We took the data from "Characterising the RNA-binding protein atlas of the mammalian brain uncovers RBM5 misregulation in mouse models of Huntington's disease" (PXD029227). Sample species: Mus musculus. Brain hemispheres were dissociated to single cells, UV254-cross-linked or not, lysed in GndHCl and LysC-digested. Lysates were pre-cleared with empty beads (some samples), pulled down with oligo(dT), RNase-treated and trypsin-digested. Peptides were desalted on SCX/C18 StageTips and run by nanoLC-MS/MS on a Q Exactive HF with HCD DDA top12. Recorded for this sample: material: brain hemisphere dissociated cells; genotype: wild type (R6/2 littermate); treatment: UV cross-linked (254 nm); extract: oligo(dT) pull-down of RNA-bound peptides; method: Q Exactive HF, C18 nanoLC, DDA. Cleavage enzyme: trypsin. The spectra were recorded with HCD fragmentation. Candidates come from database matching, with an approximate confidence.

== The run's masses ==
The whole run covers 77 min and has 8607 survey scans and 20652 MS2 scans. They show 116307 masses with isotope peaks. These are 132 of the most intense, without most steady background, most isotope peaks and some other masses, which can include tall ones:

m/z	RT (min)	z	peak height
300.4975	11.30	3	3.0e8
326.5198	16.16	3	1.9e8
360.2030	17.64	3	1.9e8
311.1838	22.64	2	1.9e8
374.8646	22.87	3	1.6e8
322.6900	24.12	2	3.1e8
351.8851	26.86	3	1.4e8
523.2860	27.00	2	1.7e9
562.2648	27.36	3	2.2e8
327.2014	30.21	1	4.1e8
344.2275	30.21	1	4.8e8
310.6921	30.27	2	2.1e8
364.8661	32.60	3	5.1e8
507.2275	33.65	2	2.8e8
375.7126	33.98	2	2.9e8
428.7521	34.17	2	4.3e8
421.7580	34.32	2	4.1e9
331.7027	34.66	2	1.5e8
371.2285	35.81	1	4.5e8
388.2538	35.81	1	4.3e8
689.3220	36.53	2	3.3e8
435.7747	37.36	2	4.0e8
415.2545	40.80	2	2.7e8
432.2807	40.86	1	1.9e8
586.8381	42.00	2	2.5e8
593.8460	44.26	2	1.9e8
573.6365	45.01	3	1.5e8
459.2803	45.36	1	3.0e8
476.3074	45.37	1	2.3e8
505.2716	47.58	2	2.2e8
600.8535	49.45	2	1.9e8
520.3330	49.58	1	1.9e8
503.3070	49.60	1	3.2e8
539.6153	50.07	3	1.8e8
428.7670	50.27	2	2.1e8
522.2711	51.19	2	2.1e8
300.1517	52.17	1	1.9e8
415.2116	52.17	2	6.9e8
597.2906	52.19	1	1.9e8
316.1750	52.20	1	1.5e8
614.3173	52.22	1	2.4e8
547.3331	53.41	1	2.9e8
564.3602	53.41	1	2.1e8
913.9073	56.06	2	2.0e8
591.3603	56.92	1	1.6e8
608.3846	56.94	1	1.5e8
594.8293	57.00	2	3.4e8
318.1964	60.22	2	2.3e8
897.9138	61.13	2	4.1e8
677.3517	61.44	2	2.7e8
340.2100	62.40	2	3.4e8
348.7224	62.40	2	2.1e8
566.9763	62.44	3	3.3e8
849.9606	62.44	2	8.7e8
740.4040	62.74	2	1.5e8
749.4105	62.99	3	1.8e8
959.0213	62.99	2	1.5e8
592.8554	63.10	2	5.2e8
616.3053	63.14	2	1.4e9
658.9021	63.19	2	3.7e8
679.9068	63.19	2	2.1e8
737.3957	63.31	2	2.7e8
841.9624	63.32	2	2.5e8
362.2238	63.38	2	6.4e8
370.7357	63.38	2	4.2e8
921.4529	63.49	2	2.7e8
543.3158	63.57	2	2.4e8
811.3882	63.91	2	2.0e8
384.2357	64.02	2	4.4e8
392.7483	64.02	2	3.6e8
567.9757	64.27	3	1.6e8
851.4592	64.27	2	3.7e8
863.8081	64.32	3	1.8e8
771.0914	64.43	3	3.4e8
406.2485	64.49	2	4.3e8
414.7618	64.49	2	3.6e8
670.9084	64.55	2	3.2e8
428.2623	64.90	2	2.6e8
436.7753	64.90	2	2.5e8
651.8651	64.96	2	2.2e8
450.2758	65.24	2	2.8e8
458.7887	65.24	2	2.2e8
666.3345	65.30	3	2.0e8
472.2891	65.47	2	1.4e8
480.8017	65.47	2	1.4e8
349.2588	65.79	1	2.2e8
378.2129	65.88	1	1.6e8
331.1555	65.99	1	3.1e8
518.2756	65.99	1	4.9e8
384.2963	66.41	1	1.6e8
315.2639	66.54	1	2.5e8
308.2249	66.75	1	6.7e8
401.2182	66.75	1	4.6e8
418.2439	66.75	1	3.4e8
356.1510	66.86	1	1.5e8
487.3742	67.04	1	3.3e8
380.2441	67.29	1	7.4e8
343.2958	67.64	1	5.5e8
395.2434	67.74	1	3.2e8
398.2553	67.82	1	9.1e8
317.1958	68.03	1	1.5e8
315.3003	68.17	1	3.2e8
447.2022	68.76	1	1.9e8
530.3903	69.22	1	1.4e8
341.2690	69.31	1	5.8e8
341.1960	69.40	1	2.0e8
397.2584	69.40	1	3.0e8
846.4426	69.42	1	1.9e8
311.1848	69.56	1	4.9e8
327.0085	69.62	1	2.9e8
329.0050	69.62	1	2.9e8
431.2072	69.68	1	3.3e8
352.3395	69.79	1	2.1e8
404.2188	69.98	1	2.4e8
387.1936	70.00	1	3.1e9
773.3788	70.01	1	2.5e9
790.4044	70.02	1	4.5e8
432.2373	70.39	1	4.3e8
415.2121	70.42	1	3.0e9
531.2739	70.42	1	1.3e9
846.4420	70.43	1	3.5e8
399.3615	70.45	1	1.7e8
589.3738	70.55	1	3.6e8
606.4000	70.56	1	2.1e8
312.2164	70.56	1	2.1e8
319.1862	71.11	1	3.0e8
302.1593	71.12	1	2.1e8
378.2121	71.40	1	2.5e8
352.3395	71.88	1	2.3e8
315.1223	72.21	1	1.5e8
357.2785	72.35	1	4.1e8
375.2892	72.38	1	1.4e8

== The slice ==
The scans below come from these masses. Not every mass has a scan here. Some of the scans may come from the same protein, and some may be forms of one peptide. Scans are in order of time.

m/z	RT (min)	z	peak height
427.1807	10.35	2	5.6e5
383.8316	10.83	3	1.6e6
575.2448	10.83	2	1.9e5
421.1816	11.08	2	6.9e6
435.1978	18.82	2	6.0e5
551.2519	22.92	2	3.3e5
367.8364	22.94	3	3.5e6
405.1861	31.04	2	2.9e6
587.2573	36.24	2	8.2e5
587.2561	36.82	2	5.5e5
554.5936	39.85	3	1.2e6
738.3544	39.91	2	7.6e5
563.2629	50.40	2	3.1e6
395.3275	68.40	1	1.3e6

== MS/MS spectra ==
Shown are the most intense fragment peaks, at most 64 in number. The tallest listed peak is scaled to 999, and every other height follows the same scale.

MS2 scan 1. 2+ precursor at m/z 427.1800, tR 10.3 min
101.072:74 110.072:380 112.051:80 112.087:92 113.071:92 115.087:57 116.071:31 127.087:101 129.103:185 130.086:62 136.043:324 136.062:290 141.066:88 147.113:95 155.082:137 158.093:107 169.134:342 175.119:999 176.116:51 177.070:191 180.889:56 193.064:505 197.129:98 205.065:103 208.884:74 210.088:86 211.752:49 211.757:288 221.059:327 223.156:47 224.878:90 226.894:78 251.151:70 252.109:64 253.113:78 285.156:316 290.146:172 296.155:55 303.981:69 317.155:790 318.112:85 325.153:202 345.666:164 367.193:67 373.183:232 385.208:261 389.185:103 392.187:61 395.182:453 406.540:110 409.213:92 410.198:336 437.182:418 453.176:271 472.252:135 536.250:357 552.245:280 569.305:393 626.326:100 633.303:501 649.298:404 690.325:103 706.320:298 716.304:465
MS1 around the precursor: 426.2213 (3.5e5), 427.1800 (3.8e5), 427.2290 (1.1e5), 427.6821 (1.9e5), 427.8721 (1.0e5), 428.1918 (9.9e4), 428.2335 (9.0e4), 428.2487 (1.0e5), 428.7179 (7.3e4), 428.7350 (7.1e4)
Candidate: M[+31.9898]GPVM[+15.9949]DR - 0.90
Fragment ions: immonium R-NH3 at 112.087 | a1 at 136.043 | y1-NH3 at 158.093 | y1 at 175.119 | a2 at 193.064 | b2 at 221.059 | y5-CH4SO^2+ at 285.156 | y2 at 290.146 | y5^2+ at 317.155 | b3 at 318.112 | y6^2+ at 345.666 | y3-CH4SO at 373.183 | precursor-CH4SO^2+ at 395.182 | y3 at 437.182 | y4-CH4SO at 472.252 | y4 at 536.250 | y5-CH4SO at 569.305 | y6-CH4SO at 626.326 | y5 at 633.303 | y6 at 690.325

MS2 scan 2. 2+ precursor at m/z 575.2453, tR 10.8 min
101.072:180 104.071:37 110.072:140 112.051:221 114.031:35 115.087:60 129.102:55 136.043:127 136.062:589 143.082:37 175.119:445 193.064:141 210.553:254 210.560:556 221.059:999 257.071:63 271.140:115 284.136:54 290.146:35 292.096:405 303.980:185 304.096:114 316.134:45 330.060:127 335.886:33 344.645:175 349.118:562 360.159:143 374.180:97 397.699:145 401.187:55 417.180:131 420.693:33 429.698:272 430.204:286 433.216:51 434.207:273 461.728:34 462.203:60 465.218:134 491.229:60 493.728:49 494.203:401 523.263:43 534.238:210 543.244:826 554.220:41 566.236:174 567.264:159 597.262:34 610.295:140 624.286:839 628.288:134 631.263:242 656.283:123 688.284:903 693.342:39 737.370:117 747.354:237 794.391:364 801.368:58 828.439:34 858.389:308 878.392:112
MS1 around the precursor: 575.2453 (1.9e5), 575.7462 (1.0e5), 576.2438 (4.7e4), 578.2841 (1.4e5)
Candidate: M[+31.9898]GAGLGHGM[+15.9949]DR - 0.90
Fragment ions: immonium H at 110.072 | a1 at 136.043 | y1 at 175.119 | a2 at 193.064 | b2 at 221.059 | y5-CH4SO^2+ at 284.136 | y2 at 290.146 | b3 at 292.096 | y5^2+ at 316.134 | y6^2+ at 344.645 | b4 at 349.118 | y8-CH4SO^2+ at 397.699 | y7^2+ at 401.187 | y8-H2O^2+ at 420.693 | y8^2+ at 429.698 | y4-CH4SO at 430.204 | y9-CH4SO^2+ at 433.216 | a5 at 434.207 | y10-CH4SO^2+ at 461.728 | b5 at 462.203 | y9^2+ at 465.218 | y10^2+ at 493.728 | y4 at 494.203 | precursor-CH4SO^2+ at 543.244 | precursor-H2O^2+ at 566.236 | y5-CH4SO at 567.264 | y6-CH4SO at 624.286 | a7 at 628.288 | y5 at 631.263 | b7 at 656.283 | y6 at 688.284 | y7-CH4SO at 737.370 | y8-CH4SO at 794.391 | y7 at 801.368 | y8 at 858.389

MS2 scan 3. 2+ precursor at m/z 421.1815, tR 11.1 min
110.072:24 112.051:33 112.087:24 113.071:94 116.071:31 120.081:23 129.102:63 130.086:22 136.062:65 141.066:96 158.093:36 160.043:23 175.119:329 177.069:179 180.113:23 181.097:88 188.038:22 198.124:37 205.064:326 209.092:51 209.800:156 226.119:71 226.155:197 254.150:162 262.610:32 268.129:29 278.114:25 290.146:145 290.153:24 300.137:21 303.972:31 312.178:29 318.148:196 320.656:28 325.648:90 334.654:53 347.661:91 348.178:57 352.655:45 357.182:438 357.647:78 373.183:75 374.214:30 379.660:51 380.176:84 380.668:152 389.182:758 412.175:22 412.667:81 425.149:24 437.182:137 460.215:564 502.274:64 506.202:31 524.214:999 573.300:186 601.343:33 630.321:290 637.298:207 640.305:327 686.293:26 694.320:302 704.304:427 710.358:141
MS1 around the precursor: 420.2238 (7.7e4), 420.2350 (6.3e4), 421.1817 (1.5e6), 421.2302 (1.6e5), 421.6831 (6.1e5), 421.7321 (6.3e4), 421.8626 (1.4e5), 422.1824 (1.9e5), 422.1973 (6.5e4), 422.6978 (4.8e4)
Candidate: M[+15.9949]GLSM[+15.9949]DR - 0.99
Fragment ions: immonium R-NH3 at 112.087 | b2-CH4SO at 141.066 | y1-NH3 at 158.093 | y1 at 175.119 | a2 at 177.069 | b2 at 205.064 | b3-CH4SO at 254.150 | y4^2+ at 262.610 | y2 at 290.146 | a3 at 290.153 | b3-H2O at 300.137 | b3 at 318.148 | y6^2+ at 347.661 | y3-CH4SO at 373.183 | precursor-CH4SO^2+ at 389.182 | precursor-H2O^2+ at 412.175 | precursor-NH3^2+ at 412.667 | y3 at 437.182 | y4-CH4SO at 460.215 | y4-H2O at 506.202 | y4 at 524.214 | y5-CH4SO at 573.300 | y6-CH4SO at 630.321 | y5 at 637.298 | y6 at 694.320

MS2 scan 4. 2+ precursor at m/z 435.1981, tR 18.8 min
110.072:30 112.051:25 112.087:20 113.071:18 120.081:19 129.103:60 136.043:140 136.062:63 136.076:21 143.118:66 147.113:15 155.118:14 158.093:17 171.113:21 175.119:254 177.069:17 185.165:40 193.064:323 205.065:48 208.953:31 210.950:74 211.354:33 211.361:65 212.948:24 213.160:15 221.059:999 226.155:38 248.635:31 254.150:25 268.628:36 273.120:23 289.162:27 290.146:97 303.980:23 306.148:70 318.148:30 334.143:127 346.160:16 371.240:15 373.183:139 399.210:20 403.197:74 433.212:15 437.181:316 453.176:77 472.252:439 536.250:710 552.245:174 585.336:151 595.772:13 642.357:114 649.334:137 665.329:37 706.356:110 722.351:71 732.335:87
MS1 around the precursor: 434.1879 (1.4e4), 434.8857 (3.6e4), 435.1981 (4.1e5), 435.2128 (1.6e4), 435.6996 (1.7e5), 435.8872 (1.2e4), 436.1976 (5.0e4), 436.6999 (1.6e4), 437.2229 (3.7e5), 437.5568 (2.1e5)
Candidate: M[+31.9898]GLVM[+15.9949]DR - 0.90
Fragment ions: immonium R-NH3 at 112.087 | a1 at 136.043 | internal-GL-CO at 143.118 | y1-NH3 at 158.093 | internal-GL at 171.113 | y1 at 175.119 | internal-LV-CO at 185.165 | a2 at 193.064 | internal-LV at 213.160 | b2 at 221.059 | y4^2+ at 268.628 | y2-NH3 at 273.120 | y2 at 290.146 | a3 at 306.148 | b3 at 334.143 | y3-CH4SO at 373.183 | precursor-CH4SO^2+ at 403.197 | b4 at 433.212 | y3 at 437.181 | y4-CH4SO at 472.252 | y4 at 536.250 | y5-CH4SO at 585.336 | y6-CH4SO at 642.357 | y5 at 649.334 | y6 at 706.356

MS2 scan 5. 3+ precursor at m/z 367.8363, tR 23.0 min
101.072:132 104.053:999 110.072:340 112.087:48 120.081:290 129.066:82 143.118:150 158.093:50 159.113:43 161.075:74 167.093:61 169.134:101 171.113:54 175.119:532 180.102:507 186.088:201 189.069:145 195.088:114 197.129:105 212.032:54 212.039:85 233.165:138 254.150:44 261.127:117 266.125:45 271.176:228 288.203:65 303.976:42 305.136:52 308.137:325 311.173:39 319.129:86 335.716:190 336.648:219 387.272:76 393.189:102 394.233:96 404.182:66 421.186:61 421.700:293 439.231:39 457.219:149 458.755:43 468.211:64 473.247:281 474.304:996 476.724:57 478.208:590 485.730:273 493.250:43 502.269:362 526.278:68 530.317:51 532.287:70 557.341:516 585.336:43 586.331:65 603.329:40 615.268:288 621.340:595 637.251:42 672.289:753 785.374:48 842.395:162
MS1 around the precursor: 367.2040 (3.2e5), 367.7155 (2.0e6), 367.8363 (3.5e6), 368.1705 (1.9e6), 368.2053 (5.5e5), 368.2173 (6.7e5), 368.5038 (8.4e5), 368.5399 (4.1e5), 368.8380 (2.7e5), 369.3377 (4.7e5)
Candidate: MGAGLGHGMDR - 0.99
Fragment ions: internal-GA-CO at 101.072 | immonium M at 104.053 | immonium H at 110.072 | immonium R-NH3 at 112.087 | internal-GA at 129.066 | internal-GL-CO at 143.118 | y1-NH3 at 158.093 | a2 at 161.075 | internal-GH-CO at 167.093 | internal-GL at 171.113 | y1 at 175.119 | internal-GAG at 186.088 | b2 at 189.069 | internal-GH at 195.088 | y5^2+ at 308.137 | y6^2+ at 336.648 | y7^2+ at 393.189 | y3 at 421.186 | y8^2+ at 421.700 | y9^2+ at 457.219 | y10-H2O^2+ at 476.724 | y4 at 478.208 | y10^2+ at 485.730 | y5 at 615.268 | y6 at 672.289 | y7 at 785.374 | y8 at 842.395

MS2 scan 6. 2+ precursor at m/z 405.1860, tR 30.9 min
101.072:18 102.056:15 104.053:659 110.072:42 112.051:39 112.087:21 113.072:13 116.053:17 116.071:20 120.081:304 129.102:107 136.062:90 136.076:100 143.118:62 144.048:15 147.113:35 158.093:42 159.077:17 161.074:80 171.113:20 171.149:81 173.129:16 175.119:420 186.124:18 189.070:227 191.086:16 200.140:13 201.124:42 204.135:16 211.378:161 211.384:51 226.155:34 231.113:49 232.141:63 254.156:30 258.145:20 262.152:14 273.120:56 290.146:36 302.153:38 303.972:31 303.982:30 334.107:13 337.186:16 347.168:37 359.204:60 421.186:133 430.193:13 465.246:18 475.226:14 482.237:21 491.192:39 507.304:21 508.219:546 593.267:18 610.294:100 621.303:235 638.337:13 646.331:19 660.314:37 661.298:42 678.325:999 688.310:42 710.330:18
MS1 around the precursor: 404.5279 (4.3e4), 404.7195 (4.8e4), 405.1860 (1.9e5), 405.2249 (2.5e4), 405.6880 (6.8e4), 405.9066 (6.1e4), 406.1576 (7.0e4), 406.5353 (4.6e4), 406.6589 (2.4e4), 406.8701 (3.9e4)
Candidate: MGLSMDR - 0.99
Fragment ions: immonium M at 104.053 | immonium R-NH3 at 112.087 | internal-GL-CO at 143.118 | y1-NH3 at 158.093 | a2 at 161.074 | internal-GL at 171.113 | internal-LS-CO at 173.129 | y1 at 175.119 | b2 at 189.070 | internal-LS at 201.124 | internal-GLS at 258.145 | y2-NH3 at 273.120 | y2 at 290.146 | b3 at 302.153 | internal-SMD at 334.107 | y3 at 421.186 | y4-NH3 at 491.192 | y4 at 508.219 | y5 at 621.303 | y6-H2O at 660.314 | y6-NH3 at 661.298 | y6 at 678.325

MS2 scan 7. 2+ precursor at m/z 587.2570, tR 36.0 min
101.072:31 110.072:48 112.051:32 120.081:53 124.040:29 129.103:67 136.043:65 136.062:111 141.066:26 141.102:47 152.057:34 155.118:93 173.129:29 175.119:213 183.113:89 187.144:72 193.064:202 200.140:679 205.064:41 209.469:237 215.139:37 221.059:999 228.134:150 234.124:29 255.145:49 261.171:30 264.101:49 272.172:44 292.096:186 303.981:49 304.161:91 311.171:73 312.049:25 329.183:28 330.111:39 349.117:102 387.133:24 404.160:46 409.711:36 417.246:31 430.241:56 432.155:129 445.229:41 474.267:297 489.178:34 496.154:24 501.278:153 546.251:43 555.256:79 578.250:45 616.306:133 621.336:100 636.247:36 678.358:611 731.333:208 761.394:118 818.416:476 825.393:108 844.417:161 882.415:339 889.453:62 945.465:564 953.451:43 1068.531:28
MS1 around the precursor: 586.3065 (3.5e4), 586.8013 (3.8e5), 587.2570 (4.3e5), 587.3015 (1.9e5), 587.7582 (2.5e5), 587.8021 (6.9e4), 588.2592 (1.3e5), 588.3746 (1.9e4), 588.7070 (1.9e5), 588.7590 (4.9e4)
Candidate: M[+31.9898]GAGM[+15.9949]GFGLER - 0.85
Fragment ions: immonium F at 120.081 | a1 at 136.043 | y1 at 175.119 | a2 at 193.064 | internal-GM[+15.9949] at 205.064 | b2 at 221.059 | a3 at 264.101 | b3 at 292.096 | y2 at 304.161 | y5^2+ at 311.171 | b4 at 349.117 | y3 at 417.246 | b5-CH4SO at 432.155 | y4 at 474.267 | b6-CH4SO at 489.178 | b5 at 496.154 | precursor-CH4SO^2+ at 555.256 | precursor-H2O^2+ at 578.250 | y5 at 621.336 | b7-CH4SO at 636.247 | y6 at 678.358 | y7-CH4SO at 761.394 | y8-CH4SO at 818.416 | y7 at 825.393 | y8 at 882.415 | y9-CH4SO at 889.453 | y9 at 953.451

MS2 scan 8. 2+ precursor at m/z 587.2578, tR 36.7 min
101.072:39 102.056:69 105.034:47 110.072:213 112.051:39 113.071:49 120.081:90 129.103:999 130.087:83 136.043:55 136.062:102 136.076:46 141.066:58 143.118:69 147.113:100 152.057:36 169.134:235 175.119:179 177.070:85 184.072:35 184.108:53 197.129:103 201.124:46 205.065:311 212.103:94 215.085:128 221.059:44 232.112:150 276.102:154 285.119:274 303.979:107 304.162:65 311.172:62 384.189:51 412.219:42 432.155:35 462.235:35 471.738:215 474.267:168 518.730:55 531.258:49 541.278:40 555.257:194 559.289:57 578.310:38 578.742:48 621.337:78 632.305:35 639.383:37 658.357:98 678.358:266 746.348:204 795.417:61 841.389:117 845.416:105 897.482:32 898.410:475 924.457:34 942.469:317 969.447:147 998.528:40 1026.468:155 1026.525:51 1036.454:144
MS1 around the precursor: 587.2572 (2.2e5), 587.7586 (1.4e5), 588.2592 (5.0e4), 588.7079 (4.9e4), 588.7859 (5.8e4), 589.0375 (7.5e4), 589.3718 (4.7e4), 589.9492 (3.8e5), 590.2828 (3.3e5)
Same precursor as scan 7. A modification may sit on another residue here, which would move the fragments between the two sites. Recurring here: that scan's y1, y2, y4, y5, y5^2+ and y6.
Candidate: M[+15.9949]GAGM[+31.9898]GFGLER - 0.90
Fragment ions: immonium E at 102.056 | immonium F at 120.081 | b2-CH4SO at 141.066 | y1 at 175.119 | a2 at 177.070 | b2 at 205.065 | b3-CH4SO at 212.103 | b3 at 276.102 | y2 at 304.162 | y5^2+ at 311.172 | b5-CH4SO at 432.155 | y4 at 474.267 | precursor-CH4SO^2+ at 555.257 | precursor-NH3^2+ at 578.742 | y5 at 621.337 | y6 at 678.358 | y7 at 841.389 | y8 at 898.410 | y9 at 969.447 | y10 at 1026.468

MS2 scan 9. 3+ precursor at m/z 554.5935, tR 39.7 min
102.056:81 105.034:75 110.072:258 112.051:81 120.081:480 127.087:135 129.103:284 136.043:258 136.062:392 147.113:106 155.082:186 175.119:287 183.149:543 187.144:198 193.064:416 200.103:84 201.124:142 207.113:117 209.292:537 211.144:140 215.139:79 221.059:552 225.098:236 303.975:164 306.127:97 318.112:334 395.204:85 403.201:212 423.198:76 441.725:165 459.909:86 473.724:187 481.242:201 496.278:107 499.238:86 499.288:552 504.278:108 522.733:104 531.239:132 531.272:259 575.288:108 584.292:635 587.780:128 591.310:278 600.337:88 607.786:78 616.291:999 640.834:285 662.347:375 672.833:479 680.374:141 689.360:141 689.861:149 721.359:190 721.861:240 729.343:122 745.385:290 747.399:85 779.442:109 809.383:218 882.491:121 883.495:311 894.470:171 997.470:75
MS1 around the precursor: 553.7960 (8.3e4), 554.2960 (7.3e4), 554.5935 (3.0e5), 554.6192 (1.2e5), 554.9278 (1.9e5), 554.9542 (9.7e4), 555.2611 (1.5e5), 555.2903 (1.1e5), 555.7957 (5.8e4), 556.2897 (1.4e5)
Candidate: M[+31.9898]GPLGLDHM[+15.9949]ASSIER - 0.90
Fragment ions: immonium E at 102.056 | immonium H at 110.072 | a1 at 136.043 | y1 at 175.119 | a2 at 193.064 | b2 at 221.059 | b3 at 318.112 | internal-GLDH at 423.198 | y8-CH4SO^2+ at 441.725 | y8^2+ at 473.724 | y13^3+ at 481.242 | internal-PLGLD at 496.278 | y9-CH4SO^2+ at 499.238 | y4 at 504.278 | y9^2+ at 531.239 | y11-CH4SO^2+ at 584.292 | y10^2+ at 587.780 | y5 at 591.310 | y11^2+ at 616.291 | y12-CH4SO^2+ at 640.834 | y6 at 662.347 | y12^2+ at 672.833 | y13-CH4SO^2+ at 689.360 | y13-CH4SO^2+ M+1 at 689.861 | y13^2+ at 721.359 | y13^2+ M+1 at 721.861 | y7-CH4SO at 745.385 | y7 at 809.383 | y9-CH4SO at 997.470

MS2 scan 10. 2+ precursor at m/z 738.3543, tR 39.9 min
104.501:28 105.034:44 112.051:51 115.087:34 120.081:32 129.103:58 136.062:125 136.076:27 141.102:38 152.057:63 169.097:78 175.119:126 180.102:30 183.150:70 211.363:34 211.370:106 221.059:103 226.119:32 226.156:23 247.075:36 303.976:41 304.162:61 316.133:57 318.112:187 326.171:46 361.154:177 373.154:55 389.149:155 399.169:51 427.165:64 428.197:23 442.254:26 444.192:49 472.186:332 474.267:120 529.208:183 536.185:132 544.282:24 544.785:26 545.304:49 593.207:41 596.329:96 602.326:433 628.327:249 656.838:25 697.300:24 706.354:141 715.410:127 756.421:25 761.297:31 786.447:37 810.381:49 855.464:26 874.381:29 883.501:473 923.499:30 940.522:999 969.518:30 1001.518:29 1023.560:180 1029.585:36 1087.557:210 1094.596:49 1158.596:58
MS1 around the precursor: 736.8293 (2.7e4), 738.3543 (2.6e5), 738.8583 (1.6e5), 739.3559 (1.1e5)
Candidate: M[+31.9898]GPAM[+15.9949]GPALGAGIER - 0.90
Fragment ions: internal-PA-CO at 141.102 | internal-PA at 169.097 | y1 at 175.119 | b2 at 221.059 | internal-GPA at 226.119 | y2 at 304.162 | internal-PAM[+15.9949] at 316.133 | b3 at 318.112 | a4 at 361.154 | internal-GPAM[+15.9949] at 373.154 | b4 at 389.149 | y9^2+ at 442.254 | b5-CH4SO at 472.186 | y4 at 474.267 | b6-CH4SO at 529.208 | b5 at 536.185 | y11^2+ at 544.282 | y11^2+ M+1 at 544.785 | y5 at 545.304 | b6 at 593.207 | y13-CH4SO^2+ at 596.329 | y6 at 602.326 | y13^2+ at 628.327 | y14^2+ at 656.838 | b8-CH4SO at 697.300 | precursor-CH4SO^2+ at 706.354 | y7 at 715.410 | b8 at 761.297 | y8 at 786.447 | b9-CH4SO at 810.381 | b9 at 874.381 | y9 at 883.501 | y10-NH3 at 923.499 | y10 at 940.522 | y11-CH4SO at 1023.560 | y11 at 1087.557 | y12-CH4SO at 1094.596 | y12 at 1158.596

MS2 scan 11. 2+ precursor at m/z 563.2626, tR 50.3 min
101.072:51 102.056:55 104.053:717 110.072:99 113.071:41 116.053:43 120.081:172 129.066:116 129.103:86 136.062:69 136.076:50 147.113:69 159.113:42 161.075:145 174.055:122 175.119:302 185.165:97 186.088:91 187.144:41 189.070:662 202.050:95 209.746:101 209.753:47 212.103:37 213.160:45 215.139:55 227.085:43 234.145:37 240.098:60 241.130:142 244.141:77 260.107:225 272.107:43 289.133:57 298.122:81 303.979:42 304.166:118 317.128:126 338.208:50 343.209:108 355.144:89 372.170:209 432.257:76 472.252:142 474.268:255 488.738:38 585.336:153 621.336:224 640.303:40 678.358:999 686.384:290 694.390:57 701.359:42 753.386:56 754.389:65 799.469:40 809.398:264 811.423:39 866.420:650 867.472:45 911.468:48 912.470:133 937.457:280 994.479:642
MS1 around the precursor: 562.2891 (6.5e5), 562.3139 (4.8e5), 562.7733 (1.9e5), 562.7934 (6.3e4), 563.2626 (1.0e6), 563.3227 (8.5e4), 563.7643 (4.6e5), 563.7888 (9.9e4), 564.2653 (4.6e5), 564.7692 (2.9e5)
Relative to scan 7, the neutral mass is about 47.99 Da lighter. Shared peaks include that scan's y1, y4, y5 and y6.
Candidate: MGAGMGFGLER - 0.99
Fragment ions: internal-GA-CO at 101.072 | immonium E at 102.056 | immonium M at 104.053 | immonium F at 120.081 | internal-GA at 129.066 | a2 at 161.075 | y1 at 175.119 | internal-GAG at 186.088 | b2 at 189.070 | b3 at 260.107 | a4 at 289.133 | b4 at 317.128 | y4 at 474.268 | y10-H2O^2+ at 488.738 | y5 at 621.336 | y6 at 678.358 | y7 at 809.398 | y8 at 866.420 | y9 at 937.457 | y10 at 994.479

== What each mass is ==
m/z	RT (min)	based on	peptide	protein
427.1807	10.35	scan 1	M[+31.9898]GPVM[+15.9949]DR	Hnrnpm
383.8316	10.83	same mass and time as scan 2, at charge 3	M[+31.9898]GAGLGHGM[+15.9949]DR	Hnrnpm
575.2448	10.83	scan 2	M[+31.9898]GAGLGHGM[+15.9949]DR	Hnrnpm
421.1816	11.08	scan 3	M[+15.9949]GLSM[+15.9949]DR	Hnrnpm (or a close relative)
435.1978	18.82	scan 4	M[+31.9898]GLVM[+15.9949]DR	Hnrnpm
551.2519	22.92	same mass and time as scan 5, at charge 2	MGAGLGHGMDR	Hnrnpm
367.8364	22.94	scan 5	MGAGLGHGMDR	Hnrnpm
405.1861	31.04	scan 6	MGLSMDR	Hnrnpm (or a close relative)
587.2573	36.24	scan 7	M[+31.9898]GAGM[+15.9949]GFGLER	Hnrnpm
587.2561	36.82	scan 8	M[+15.9949]GAGM[+31.9898]GFGLER	Hnrnpm
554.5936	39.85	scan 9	M[+31.9898]GPLGLDHM[+15.9949]ASSIER	Hnrnpm
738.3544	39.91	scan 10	M[+31.9898]GPAM[+15.9949]GPALGAGIER	Hnrnpm
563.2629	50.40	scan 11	MGAGMGFGLER	Hnrnpm
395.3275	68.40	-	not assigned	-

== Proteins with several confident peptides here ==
- Scans 1, 2, 3, 4, 5, 6, 7, 8, 9, 10 and 11: 7 peptides of Heterogeneous nuclear ribonucleoprotein M (Hnrnpm, Q9D0E1). These scans cover residues 418-428, 436-442, 456-470, 485-495, 524-530, 543-549 and 591-605 of its 729 residues. 1 of the peptides could also come from a close relative.